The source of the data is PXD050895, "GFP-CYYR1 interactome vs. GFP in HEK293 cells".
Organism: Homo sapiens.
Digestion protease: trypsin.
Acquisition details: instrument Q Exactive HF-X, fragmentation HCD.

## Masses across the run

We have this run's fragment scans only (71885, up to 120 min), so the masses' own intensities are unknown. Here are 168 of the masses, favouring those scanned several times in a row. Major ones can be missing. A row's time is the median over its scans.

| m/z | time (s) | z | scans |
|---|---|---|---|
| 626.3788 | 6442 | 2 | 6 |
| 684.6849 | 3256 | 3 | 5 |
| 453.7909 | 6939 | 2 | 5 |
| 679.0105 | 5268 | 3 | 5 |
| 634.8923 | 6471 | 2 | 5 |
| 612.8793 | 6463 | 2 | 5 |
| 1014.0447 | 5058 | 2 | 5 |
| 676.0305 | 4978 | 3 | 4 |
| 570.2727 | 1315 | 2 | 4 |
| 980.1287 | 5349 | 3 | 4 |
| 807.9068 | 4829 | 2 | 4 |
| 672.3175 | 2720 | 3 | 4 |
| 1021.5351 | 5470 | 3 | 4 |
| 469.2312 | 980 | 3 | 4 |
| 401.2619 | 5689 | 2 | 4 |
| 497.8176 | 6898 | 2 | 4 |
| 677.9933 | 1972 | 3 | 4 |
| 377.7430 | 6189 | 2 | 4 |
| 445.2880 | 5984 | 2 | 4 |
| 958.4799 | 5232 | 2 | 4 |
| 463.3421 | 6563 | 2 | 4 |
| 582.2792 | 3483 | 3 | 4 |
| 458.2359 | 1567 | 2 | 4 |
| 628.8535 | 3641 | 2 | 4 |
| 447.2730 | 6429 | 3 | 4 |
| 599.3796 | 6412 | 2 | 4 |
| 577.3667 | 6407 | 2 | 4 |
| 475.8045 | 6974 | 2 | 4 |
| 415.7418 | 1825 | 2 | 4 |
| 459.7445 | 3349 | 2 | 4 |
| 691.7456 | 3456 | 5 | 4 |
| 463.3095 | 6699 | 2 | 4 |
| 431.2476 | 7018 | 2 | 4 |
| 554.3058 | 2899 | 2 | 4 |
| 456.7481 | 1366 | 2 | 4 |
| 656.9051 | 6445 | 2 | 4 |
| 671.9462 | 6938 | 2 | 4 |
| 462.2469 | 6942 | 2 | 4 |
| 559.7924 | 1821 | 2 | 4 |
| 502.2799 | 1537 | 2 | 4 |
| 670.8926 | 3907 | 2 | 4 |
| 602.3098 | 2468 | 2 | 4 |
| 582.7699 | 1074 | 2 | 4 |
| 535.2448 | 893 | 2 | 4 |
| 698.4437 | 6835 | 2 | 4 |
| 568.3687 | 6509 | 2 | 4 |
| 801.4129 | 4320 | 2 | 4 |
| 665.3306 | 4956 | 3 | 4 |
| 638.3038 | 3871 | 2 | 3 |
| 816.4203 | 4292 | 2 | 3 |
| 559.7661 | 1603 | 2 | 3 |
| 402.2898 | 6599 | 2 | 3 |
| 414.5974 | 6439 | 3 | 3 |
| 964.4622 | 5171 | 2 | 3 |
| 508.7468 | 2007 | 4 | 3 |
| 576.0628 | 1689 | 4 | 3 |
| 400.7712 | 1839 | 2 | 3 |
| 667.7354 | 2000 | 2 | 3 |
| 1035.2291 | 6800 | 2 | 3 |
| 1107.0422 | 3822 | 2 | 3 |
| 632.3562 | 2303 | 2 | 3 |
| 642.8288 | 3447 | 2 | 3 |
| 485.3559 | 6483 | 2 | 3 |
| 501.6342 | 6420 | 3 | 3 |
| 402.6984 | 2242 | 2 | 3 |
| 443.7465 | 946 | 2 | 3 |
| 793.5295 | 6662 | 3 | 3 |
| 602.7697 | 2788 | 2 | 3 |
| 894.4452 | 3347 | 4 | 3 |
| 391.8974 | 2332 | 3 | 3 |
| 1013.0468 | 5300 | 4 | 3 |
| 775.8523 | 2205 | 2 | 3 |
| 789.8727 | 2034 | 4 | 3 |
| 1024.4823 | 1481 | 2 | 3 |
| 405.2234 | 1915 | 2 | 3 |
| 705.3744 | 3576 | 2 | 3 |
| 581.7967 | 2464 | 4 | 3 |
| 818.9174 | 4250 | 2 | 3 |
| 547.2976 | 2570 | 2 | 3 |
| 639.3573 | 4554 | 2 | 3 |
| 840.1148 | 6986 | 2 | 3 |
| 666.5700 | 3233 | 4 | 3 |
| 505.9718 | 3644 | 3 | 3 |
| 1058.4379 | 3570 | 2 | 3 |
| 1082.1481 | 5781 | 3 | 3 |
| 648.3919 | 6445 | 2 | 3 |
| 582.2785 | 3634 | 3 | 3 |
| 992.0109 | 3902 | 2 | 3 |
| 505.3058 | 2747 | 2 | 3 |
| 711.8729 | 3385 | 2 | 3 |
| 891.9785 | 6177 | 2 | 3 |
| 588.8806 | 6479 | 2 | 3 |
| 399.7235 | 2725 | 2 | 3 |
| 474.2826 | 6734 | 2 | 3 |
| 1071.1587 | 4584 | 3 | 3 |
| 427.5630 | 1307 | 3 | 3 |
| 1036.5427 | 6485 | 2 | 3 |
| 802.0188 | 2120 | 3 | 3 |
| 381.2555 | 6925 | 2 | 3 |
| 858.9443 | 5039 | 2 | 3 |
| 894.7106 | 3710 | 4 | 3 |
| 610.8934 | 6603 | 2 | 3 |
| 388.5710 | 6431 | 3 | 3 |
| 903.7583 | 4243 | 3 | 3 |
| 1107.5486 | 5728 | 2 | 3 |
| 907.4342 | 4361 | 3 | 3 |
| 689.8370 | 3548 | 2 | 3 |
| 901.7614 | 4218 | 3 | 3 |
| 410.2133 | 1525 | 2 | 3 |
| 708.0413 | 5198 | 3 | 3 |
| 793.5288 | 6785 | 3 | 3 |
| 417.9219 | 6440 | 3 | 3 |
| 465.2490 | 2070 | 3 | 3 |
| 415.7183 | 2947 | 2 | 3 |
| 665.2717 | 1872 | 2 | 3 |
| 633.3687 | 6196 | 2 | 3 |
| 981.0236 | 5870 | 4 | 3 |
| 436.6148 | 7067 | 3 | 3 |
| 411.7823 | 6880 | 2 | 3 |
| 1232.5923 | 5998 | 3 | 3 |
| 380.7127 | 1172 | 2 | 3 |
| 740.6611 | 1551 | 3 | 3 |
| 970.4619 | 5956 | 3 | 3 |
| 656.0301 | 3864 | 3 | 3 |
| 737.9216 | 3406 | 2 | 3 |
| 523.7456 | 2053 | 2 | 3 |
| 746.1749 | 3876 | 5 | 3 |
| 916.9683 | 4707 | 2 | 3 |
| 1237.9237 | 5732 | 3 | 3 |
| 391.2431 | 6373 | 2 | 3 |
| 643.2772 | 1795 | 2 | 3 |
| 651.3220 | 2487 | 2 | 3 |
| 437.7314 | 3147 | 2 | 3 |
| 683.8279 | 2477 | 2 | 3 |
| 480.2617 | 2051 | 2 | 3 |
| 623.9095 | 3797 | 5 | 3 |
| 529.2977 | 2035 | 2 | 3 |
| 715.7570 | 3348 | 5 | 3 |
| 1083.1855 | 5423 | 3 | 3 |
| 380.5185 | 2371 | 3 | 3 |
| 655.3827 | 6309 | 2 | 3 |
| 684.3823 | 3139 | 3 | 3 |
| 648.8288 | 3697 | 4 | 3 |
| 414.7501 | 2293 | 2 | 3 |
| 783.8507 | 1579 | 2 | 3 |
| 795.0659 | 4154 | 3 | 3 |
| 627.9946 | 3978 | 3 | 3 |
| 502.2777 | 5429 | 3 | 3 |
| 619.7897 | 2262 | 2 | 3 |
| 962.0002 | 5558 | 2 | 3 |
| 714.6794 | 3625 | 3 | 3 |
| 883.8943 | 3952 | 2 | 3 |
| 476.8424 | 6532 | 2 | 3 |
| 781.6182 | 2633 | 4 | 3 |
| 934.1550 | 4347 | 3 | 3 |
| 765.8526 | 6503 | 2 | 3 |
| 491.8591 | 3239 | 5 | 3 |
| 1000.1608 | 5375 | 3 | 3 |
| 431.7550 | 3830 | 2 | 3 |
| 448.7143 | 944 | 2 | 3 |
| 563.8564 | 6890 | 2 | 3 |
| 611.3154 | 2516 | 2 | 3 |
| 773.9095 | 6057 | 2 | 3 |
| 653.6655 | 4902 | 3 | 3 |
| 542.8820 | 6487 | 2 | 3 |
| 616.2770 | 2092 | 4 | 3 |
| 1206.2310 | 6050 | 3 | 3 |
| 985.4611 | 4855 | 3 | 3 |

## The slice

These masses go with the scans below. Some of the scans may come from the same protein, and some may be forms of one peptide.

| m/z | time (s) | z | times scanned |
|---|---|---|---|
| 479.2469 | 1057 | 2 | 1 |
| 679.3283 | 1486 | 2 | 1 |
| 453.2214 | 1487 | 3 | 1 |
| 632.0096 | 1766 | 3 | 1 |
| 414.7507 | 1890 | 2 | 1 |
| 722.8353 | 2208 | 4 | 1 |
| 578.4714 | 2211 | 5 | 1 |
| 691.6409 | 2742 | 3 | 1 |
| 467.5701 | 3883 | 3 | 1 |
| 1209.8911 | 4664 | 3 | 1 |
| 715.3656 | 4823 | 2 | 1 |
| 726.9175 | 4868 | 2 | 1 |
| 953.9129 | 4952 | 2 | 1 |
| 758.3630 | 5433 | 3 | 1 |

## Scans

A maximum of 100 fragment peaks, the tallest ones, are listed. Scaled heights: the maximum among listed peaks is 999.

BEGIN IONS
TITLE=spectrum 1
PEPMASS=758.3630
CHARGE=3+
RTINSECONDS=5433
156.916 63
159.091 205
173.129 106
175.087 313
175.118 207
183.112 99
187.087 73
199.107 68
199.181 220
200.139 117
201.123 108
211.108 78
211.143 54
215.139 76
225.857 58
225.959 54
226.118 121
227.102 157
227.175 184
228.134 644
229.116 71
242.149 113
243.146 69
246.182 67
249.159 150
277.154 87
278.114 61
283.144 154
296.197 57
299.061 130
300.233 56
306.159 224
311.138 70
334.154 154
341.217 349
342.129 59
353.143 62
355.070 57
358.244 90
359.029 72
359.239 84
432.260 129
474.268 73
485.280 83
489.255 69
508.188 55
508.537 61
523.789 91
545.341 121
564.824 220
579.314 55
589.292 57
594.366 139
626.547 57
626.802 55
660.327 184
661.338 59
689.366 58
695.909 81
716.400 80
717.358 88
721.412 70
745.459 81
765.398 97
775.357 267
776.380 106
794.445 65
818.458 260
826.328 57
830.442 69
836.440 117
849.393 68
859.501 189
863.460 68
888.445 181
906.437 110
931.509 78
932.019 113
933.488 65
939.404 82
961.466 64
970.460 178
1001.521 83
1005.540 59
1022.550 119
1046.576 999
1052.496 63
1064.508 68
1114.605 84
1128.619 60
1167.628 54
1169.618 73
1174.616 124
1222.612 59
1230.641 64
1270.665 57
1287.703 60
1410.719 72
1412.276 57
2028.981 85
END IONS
Peptide candidates:
1. FWELDTDHDLLIDADDLAR - 99%
What each peak is: 175.118 = y1; 359.239 = y3; 474.268 = y4; 589.292 = y5; 660.327 = y6; 775.357 = y7; 888.445 = y8; 1001.521 = y9; 1114.605 = y10; 849.393 = y15(2+); 970.460 = y17(2+); 334.154 = b2; 961.466 = y17-H2O(2+); 306.159 = a2; 159.091 = imm W
Looks chimeric with: LNLQPLAYLWQR, charge 2, m/z 757.93; its peaks: 228.134 = b2; 341.217 = b3; 489.255 = y3; 765.398 = y5; 836.440 = y6; 1046.576 = y8

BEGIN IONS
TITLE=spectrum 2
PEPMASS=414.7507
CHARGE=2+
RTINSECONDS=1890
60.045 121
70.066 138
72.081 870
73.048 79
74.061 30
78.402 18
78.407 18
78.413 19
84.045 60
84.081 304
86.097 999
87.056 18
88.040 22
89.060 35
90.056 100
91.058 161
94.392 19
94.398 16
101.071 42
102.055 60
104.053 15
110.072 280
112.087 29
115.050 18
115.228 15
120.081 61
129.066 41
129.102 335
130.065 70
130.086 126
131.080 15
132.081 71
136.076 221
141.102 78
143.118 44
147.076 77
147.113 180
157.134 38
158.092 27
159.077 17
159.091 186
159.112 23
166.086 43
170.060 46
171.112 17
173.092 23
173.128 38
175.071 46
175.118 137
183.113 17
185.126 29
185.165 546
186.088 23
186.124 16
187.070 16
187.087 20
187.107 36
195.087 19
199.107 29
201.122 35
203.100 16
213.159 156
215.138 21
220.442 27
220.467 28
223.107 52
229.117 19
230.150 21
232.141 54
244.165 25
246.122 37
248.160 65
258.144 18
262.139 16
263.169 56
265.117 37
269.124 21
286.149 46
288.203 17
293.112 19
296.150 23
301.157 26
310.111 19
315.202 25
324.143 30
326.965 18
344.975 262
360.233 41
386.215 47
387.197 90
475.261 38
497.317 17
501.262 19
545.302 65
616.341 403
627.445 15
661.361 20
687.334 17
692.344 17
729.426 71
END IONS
Peptide candidates:
1. VLAEQLR - 90%
What each peak is: 175.118 = y1; 288.203 = y2; 545.302 = y4; 616.341 = y5; 729.426 = y6; 213.159 = b2; 158.092 = y1-NH3; 185.165 = a2; 72.081 = imm V; 84.045 = imm E-H2O; 86.097 = imm L/I; 101.071 = imm Q; 102.055 = imm E; 112.087 = imm R-NH3

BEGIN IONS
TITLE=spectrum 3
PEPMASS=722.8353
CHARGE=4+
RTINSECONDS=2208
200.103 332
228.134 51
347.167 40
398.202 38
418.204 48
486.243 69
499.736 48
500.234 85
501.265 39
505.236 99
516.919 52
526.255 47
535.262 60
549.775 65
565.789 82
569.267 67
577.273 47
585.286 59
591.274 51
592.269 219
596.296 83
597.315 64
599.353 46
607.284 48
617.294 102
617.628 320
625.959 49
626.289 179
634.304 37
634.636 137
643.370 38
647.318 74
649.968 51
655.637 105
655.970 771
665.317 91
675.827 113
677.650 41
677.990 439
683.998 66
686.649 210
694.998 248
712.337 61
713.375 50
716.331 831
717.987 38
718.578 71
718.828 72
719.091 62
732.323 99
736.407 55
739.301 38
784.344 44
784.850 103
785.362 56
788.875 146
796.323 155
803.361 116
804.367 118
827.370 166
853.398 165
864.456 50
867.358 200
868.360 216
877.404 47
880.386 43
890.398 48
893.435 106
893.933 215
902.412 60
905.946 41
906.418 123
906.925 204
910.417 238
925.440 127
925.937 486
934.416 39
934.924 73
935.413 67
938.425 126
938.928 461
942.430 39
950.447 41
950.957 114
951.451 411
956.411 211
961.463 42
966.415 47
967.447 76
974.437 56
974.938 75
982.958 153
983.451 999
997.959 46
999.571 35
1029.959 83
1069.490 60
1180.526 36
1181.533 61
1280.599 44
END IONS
Peptide candidates:
1. RETIVHQHEYGPEENLEDDMYRK - 99%
What each peak is: 597.315 = y4; 712.337 = y5; 827.370 = y6; 956.411 = y7; 1069.490 = y8; 592.269 = y9(2+); 626.289 = y20(4+); 599.353 = b5; 736.407 = b6; 864.456 = b7; 501.265 = b8(2+); 565.789 = b9(2+); 647.318 = b10(2+); 675.827 = b11(2+); 788.875 = b13(2+); 526.255 = b13(3+); 853.398 = b14(2+); 569.267 = b14(3+); 910.417 = b15(2+); 607.284 = b15(3+); 718.578 = parent-NH3(4+); 718.828 = parent-NH3(4+) M+1

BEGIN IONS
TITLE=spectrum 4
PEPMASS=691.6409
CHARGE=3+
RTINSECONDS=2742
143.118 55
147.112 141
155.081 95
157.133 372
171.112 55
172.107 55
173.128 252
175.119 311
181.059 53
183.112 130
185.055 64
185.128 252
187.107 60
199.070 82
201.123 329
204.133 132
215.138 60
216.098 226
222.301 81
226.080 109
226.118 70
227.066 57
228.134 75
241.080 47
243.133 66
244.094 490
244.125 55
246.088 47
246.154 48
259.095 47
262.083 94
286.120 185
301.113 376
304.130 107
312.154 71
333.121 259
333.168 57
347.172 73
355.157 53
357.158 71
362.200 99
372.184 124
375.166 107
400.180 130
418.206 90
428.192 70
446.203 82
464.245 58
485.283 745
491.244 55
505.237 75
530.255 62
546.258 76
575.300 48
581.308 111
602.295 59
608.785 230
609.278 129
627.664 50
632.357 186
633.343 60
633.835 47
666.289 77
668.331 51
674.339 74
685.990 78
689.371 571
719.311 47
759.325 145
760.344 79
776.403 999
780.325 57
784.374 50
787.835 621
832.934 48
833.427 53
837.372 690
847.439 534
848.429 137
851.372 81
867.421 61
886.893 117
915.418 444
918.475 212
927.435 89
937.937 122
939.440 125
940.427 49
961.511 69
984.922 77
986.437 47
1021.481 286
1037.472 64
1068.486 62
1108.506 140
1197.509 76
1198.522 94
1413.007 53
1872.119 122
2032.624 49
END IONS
Peptide candidates:
1. NEGVVGGEDYEEVDRYSR - 99%
What each peak is: 175.119 = y1; 581.308 = y4; 608.785 = y9(2+); 666.289 = y10(2+); 759.325 = y12(2+); 787.835 = y13(2+); 837.372 = y14(2+); 886.893 = y15(2+); 915.418 = y16(2+); 244.094 = b2; 301.113 = b3; 400.180 = b4; 226.080 = b2-H2O; 227.066 = b2-NH3; 216.098 = a2; 372.184 = a4

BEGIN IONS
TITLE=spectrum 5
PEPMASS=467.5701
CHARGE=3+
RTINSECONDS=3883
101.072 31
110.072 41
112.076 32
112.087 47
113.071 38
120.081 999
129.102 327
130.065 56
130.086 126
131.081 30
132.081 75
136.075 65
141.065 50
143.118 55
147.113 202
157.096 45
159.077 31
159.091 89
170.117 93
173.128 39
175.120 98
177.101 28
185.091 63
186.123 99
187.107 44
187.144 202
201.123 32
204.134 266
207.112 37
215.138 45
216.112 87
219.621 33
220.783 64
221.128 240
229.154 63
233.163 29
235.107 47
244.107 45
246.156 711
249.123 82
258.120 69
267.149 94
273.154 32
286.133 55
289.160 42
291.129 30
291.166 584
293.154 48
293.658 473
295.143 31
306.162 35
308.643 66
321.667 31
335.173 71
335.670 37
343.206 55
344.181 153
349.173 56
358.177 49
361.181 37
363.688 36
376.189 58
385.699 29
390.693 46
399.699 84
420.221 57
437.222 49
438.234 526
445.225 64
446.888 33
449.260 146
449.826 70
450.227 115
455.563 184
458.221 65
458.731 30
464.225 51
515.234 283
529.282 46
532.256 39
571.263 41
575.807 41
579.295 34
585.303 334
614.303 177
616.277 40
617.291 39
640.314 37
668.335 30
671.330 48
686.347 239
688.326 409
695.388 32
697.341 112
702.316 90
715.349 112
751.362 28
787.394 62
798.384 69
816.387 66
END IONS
Peptide candidates:
1. GWRDVTTFFSGK - 99%
What each peak is: 147.113 = y1; 204.134 = y2; 291.166 = y3; 438.234 = y4; 219.621 = y4(2+); 585.303 = y5; 293.154 = y5(2+); 686.347 = y6; 787.394 = y7; 579.295 = y10(2+); 244.107 = b2; 515.234 = b4; 258.120 = b4(2+); 614.303 = b5; 715.349 = b6; 358.177 = b6(2+); 816.387 = b7; 129.102 = y1-H2O; 130.086 = y1-NH3; 186.123 = y2-H2O; 187.107 = y2-NH3; 273.154 = y3-H2O; 420.221 = y4-H2O; 668.335 = y6-H2O; 697.341 = b6-H2O; 349.173 = b6-H2O(2+); 798.384 = b7-H2O; 399.699 = b7-H2O(2+); 216.112 = a2; 173.128 = int(VT-CO); 201.123 = int(VT); 207.112 = int(FS-CO); 221.128 = int(TF-CO); 235.107 = int(FS); 249.123 = int(TF); 267.149 = int(FF-CO); 295.143 = int(FF); 112.087 = imm R-NH3; 120.081 = imm F; 159.091 = imm W

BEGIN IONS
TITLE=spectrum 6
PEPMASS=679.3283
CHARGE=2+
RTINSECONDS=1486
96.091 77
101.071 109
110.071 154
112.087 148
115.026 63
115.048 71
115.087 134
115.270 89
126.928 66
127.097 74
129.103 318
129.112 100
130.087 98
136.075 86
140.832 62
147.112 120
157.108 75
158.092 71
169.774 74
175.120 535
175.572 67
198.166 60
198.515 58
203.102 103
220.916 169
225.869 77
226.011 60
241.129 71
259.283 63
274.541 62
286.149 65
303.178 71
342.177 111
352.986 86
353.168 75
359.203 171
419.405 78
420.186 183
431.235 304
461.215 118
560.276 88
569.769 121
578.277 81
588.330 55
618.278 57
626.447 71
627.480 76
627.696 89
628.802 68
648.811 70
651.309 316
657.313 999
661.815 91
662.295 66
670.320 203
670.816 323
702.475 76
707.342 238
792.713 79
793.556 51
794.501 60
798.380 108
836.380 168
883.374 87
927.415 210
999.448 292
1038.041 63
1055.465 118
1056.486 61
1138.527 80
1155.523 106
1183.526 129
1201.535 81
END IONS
Peptide candidates:
1. TTRYEFEQQR - 99%
What each peak is: 175.120 = y1; 303.178 = y2; 431.235 = y3; 560.276 = y4; 707.342 = y5; 836.380 = y6; 999.448 = y7; 578.277 = y8(2+); 628.802 = y9(2+); 203.102 = b2; 359.203 = b3; 651.309 = b5; 798.380 = b6; 927.415 = b7; 1055.465 = b8; 1183.526 = b9; 157.108 = y1-H2O; 158.092 = y1-NH3; 286.149 = y2-NH3; 1138.527 = y8-NH3; 569.769 = y8-NH3(2+); 342.177 = b3-NH3; 670.320 = parent-H2O(2+); 670.816 = parent-NH3(2+); 101.071 = imm Q; 112.087 = imm R-NH3; 129.112 = imm R; 136.075 = imm Y

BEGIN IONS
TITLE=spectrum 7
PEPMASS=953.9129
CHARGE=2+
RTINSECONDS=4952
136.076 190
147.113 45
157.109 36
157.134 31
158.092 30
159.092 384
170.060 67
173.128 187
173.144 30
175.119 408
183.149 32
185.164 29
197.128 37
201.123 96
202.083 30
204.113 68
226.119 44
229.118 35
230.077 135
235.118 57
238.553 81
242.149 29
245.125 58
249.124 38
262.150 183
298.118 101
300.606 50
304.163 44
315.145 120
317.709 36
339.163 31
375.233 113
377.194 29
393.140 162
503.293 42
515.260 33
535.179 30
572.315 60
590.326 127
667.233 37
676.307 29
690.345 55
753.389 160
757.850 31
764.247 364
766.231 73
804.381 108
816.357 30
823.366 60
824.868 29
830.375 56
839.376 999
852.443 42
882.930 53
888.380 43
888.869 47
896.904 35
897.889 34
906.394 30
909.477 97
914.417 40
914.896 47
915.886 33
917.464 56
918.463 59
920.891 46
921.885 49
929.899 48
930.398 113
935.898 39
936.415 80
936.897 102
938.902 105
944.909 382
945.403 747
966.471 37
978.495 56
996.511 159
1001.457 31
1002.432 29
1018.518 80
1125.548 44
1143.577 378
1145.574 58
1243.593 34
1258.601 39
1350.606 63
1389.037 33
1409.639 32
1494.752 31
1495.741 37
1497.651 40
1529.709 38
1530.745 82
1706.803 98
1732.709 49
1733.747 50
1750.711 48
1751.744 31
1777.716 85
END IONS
Peptide candidates: not identified

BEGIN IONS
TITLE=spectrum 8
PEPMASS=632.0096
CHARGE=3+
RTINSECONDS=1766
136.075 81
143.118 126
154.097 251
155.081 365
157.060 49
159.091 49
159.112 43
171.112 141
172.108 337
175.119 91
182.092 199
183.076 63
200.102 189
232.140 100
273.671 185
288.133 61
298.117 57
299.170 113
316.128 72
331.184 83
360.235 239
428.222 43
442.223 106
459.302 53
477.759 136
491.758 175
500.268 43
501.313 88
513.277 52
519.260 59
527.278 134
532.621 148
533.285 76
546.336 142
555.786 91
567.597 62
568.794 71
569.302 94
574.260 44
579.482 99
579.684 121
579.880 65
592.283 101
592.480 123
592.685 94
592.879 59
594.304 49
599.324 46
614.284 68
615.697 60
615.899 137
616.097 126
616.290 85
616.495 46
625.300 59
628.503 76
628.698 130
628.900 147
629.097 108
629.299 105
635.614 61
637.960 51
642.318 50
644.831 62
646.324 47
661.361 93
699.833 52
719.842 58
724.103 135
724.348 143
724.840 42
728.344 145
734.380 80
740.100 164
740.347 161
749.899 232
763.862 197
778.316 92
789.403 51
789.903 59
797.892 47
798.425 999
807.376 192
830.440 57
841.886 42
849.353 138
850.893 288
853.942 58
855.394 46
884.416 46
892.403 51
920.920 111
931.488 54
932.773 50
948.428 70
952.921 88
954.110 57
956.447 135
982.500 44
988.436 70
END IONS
Peptide candidates:
1. VAQPPLSAQATGSGQPTRK - 90%
What each peak is: 501.313 = y4; 830.440 = y8; 931.488 = y9; 644.831 = y13(2+); 749.899 = y15(2+); 798.425 = y16(2+); 532.621 = y16(3+); 171.112 = b2; 299.170 = b3; 853.942 = y17-NH3(2+); 143.118 = a2

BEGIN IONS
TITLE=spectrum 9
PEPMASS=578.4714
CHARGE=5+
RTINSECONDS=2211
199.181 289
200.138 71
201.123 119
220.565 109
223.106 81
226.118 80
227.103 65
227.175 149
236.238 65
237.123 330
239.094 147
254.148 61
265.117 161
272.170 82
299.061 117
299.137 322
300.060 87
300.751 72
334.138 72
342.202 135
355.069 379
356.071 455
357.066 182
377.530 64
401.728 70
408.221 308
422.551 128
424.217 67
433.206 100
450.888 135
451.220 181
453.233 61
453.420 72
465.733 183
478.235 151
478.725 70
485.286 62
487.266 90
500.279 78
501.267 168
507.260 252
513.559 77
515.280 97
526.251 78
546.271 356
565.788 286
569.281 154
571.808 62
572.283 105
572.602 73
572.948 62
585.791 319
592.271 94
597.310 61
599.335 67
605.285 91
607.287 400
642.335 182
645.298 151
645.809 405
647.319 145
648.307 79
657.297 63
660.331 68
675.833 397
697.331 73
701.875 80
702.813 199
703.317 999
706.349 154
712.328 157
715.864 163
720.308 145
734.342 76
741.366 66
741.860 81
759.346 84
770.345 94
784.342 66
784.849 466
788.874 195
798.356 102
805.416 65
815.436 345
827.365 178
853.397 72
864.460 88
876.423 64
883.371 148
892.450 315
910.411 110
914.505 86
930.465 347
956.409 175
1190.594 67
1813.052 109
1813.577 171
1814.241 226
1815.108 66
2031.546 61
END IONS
The same neutral mass as scan 3, in a different charge state and at about the same time. Recurring here: scan 3's b14(2+), b15(2+), b15(3+), y4, y5, y6, y7 and y9(2+).
Peptide candidates:
1. RETIVHQHEYGPEENLEDDMYRK - 99%
What each peak is: 597.310 = y4; 712.328 = y5; 827.365 = y6; 956.409 = y7; 592.271 = y9(2+); 513.559 = y12(3+); 798.356 = y13(2+); 500.279 = b4; 864.460 = b7; 501.267 = b8(2+); 565.788 = b9(2+); 377.530 = b9(3+); 647.319 = b10(2+); 675.833 = b11(2+); 450.888 = b11(3+); 788.874 = b13(2+); 526.251 = b13(3+); 853.397 = b14(2+); 910.411 = b15(2+); 607.287 = b15(3+); 424.217 = b7-NH3(2+); 451.220 = b11(3+) M+1

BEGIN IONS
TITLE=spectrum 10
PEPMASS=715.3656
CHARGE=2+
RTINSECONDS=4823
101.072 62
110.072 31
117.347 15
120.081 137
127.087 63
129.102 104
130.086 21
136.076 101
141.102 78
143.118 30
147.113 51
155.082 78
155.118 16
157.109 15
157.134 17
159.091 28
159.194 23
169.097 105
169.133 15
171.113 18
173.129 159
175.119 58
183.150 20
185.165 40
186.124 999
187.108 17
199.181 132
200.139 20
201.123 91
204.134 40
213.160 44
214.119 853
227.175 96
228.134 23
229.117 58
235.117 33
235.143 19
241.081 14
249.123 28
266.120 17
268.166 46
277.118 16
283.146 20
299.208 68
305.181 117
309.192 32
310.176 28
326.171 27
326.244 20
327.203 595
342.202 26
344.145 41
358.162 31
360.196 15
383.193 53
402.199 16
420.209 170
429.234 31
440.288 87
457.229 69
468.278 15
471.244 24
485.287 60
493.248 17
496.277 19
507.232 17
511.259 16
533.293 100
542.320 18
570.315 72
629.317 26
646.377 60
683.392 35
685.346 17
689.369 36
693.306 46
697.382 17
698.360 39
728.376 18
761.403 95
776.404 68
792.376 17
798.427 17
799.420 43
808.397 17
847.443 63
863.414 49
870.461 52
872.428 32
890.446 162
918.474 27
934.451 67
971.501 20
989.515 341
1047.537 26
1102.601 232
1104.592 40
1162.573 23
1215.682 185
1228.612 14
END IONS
Peptide candidates:
1. GPLDLAAVWM[+15.9949]QGR - 90%
What each peak is: 175.119 = y1; 360.196 = y3; 507.232 = y4; 693.306 = y5; 792.376 = y6; 863.414 = y7; 934.451 = y8; 1047.537 = y9; 1162.573 = y10; 155.082 = b2; 268.166 = b3; 383.193 = b4; 496.277 = b5; 157.109 = y1-H2O; 728.376 = y6-CH4SO; 799.420 = y7-CH4SO; 870.461 = y8-CH4SO; 629.317 = y11-H2O(2+); 127.087 = a2; 468.278 = a5; 101.072 = imm Q; 159.091 = imm W
Looks chimeric with: NVLIVEDIIDTGK, charge 2, m/z 714.90; its peaks: 147.113 = y1; 204.134 = y2; 214.119 = b2; 305.181 = y3; 327.203 = b3; 420.209 = y4; 440.288 = b4; 533.293 = y5; 646.377 = y6; 761.403 = y7; 890.446 = y8; 989.515 = y9; 1102.601 = y10; 1215.682 = y11

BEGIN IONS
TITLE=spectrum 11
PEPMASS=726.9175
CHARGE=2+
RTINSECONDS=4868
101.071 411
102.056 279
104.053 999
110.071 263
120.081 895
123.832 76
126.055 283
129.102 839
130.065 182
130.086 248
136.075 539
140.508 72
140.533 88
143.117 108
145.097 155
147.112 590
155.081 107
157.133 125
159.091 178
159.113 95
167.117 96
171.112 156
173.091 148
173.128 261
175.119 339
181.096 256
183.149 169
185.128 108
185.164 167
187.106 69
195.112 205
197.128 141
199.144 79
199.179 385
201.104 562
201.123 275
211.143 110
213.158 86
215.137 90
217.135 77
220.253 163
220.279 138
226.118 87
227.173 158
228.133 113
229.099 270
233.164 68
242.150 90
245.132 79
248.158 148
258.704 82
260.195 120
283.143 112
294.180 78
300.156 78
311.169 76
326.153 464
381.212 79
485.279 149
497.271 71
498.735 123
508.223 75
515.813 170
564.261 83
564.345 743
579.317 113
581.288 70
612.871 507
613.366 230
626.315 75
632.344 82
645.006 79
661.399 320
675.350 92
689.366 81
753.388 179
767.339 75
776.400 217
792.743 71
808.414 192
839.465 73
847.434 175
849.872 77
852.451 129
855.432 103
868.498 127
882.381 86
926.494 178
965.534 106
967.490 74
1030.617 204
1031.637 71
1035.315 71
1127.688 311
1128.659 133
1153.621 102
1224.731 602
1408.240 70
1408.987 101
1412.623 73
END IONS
Peptide candidates:
1. MPPPPGFSAVVLLK - 90%
What each peak is: 147.112 = y1; 260.195 = y2; 1030.617 = y10; 515.813 = y10(2+); 1127.688 = y11; 564.345 = y11(2+); 1224.731 = y12; 612.871 = y12(2+); 661.399 = y13(2+); 229.099 = b2; 326.153 = b3; 129.102 = y1-H2O; 130.086 = y1-NH3; 201.104 = a2; 104.053 = imm M; 120.081 = imm F

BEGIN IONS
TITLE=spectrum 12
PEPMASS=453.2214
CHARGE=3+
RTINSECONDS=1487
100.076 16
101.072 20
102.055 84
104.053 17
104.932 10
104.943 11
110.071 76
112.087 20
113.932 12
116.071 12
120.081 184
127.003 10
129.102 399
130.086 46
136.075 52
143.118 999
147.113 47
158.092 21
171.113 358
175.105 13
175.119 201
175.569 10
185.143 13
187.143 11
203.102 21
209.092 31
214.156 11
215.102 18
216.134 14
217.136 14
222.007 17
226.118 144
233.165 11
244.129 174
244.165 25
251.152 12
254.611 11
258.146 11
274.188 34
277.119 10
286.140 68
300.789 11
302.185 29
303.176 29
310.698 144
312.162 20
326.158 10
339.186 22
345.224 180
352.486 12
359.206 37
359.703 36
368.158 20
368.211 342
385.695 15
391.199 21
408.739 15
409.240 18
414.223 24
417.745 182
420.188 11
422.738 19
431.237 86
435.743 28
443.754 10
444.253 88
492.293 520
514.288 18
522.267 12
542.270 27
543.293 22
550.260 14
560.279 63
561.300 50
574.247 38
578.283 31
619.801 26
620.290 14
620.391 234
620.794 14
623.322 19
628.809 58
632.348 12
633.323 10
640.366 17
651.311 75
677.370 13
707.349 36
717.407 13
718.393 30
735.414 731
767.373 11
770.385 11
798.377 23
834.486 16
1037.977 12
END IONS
The same neutral mass as scan 6, in a different charge state and at about the same time. Shared peaks include scan 6's b6, y1, y2, y3, y4, y5, y8(2+) and y9(2+).
Peptide candidates:
1. TTRYEFEQQR - 90%
What each peak is: 175.119 = y1; 303.176 = y2; 431.237 = y3; 560.279 = y4; 707.349 = y5; 578.283 = y8(2+); 628.809 = y9(2+); 203.102 = b2; 359.206 = b3; 522.267 = b4; 651.311 = b5; 326.158 = b5(2+); 798.377 = b6; 158.092 = y1-NH3; 542.270 = y4-H2O; 619.801 = y9-H2O(2+); 620.290 = y9-NH3(2+); 175.105 = a2; 770.385 = a6; 101.072 = imm Q; 102.055 = imm E; 112.087 = imm R-NH3; 120.081 = imm F; 136.075 = imm Y; 620.794 = y9-NH3(2+) M+1

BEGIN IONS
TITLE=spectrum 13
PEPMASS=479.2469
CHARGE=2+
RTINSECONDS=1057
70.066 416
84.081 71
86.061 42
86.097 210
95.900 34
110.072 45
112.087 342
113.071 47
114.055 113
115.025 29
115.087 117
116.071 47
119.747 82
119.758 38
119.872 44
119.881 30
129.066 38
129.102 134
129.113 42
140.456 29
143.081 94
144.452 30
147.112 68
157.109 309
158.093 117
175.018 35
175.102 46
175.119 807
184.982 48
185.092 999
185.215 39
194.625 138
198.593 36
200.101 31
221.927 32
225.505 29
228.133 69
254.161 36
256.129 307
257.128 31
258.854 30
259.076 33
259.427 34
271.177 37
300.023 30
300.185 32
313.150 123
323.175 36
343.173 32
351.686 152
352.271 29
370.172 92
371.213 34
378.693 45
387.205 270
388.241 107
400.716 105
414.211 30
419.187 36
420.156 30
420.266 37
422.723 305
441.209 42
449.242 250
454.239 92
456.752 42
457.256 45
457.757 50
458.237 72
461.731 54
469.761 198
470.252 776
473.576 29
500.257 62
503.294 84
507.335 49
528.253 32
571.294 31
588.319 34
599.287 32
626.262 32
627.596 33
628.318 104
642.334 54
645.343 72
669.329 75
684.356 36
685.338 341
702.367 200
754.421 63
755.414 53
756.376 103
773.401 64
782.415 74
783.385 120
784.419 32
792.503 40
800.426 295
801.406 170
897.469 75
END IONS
Peptide candidates:
1. [+42.0106]-AAAGGAEGRR - 99%
What each peak is: 175.119 = y1; 388.241 = y3; 588.319 = y5; 645.343 = y6; 323.175 = y6(2+); 702.367 = y7; 351.686 = y7(2+); 773.401 = y8; 387.205 = y8(2+); 422.723 = y9(2+); 114.055 = b1; 185.092 = b2; 256.129 = b3; 313.150 = b4; 370.172 = b5; 441.209 = b6; 157.109 = y1-H2O; 158.093 = y1-NH3; 371.213 = y3-NH3; 500.257 = y4-NH3; 571.294 = y5-NH3; 628.318 = y6-NH3; 684.356 = y7-H2O; 685.338 = y7-NH3; 343.173 = y7-NH3(2+); 756.376 = y8-NH3; 378.693 = y8-NH3(2+); 414.211 = y9-NH3(2+); 86.061 = a1; 228.133 = a3; 115.087 = int(AA-CO); 129.066 = int(AG); 143.081 = int(AA); 200.101 = int(AAG); 112.087 = imm R-NH3; 129.113 = imm R
Looks chimeric with: RPAETNLR, charge 2, m/z 478.77; its peaks: 254.161 = b2; 454.239 = b4; 503.294 = y4; 669.329 = b6; 782.415 = b7; 800.426 = y7

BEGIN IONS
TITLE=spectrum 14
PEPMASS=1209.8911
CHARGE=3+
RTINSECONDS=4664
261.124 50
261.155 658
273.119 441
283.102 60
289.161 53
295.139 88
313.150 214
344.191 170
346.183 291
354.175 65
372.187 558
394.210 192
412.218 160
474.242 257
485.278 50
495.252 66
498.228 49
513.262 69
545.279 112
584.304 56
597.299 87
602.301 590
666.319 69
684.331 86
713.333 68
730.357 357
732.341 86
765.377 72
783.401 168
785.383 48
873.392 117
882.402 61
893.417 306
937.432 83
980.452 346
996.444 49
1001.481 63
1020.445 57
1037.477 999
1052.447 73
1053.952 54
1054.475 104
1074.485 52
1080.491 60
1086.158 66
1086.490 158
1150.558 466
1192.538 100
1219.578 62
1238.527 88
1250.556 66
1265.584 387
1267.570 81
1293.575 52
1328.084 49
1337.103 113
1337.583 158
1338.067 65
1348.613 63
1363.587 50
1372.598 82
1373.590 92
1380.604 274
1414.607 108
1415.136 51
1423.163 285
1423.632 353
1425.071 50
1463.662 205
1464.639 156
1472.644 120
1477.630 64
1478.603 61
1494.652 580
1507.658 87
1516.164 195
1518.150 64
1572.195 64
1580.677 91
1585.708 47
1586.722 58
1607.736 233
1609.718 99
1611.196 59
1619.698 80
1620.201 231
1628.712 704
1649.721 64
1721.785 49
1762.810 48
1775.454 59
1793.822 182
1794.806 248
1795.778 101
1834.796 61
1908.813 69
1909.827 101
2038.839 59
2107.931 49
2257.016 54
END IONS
Peptide candidates:
1. VSGQPQSVTASSDKAFEDWLNDDLGSYQGAQGNR - 99%
What each peak is: 289.161 = y2; 346.183 = y3; 474.242 = y4; 545.279 = y5; 602.301 = y6; 730.357 = y7; 893.417 = y8; 980.452 = y9; 1037.477 = y10; 1150.558 = y11; 1265.584 = y12; 1380.604 = y13; 1494.652 = y14; 1607.736 = y15; 1793.822 = y16; 1908.813 = y17; 1192.538 = y21(2+); 1293.575 = y23(2+); 1337.103 = y24(2+); 1372.598 = y25(2+); 1472.644 = y27(2+); 1516.164 = y28(2+); 1628.712 = y30(2+); 372.187 = b4; 597.299 = b6; 684.331 = b7; 783.401 = b8; 713.333 = y7-NH3; 1020.445 = y10-NH3; 1363.587 = y13-NH3; 1477.630 = y14-NH3; 1328.084 = y24-H2O(2+); 1414.607 = y26-NH3(2+); 1463.662 = y27-H2O(2+); 1507.658 = y28-NH3(2+); 1620.201 = y30-NH3(2+); 354.175 = b4-H2O; 666.319 = b7-H2O; 765.377 = b8-H2O; 344.191 = a4; 273.119 = int(SGQ); 295.139 = int(PQS-H2O); 313.150 = int(PQS); 412.218 = int(PQSV); 513.262 = int(PQSVT); 584.304 = int(PQSVTA); 1909.827 = y17 M+1

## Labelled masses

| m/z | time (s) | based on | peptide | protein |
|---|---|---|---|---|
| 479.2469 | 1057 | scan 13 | [+42.0106]-AAAGGAEGRR | ZNF598 |
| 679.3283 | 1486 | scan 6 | TTRYEFEQQR | NADK2 |
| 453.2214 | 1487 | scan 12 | TTRYEFEQQR | NADK2 |
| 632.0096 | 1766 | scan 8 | VAQPPLSAQATGSGQPTRK | ZNF598 |
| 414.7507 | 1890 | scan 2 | VLAEQLR | RMI2 |
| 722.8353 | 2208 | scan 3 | RETIVHQHEYGPEENLEDDMYRK | XPA |
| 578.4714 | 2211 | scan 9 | RETIVHQHEYGPEENLEDDMYRK | XPA |
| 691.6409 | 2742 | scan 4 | NEGVVGGEDYEEVDRYSR | ZNF598 |
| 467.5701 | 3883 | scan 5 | GWRDVTTFFSGK | ARFGAP1 |
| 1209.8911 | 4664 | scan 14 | VSGQPQSVTASSDKAFEDWLNDDLGSYQGAQGNR | ARFGAP1 |
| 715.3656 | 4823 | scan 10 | GPLDLAAVWM[+15.9949]QGR | RMI2 |
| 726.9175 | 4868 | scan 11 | MPPPPGFSAVVLLK | ZNF598 |
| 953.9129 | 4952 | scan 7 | unknown | - |
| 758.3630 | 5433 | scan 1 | FWELDTDHDLLIDADDLAR | PPP2R3B |

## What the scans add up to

- Scans 2 and 10: 2 peptides of RecQ-mediated genome instability protein 2 (RMI2, Q96E14). These scans cover residues 25-31 and 51-63 of its 147 residues.
- Scans 4, 8, 11 and 13: 4 peptides of E3 ubiquitin-protein ligase ZNF598 (ZNF598, Q86UK7). These scans cover residues 2-11, 297-314, 516-534 and 680-693 of its 904 residues.
- Scans 5 and 14: 2 peptides of ADP-ribosylation factor GTPase-activating protein 1 (ARFGAP1, Q8N6T3). These scans cover residues 149-182 and 286-297 of its 406 residues.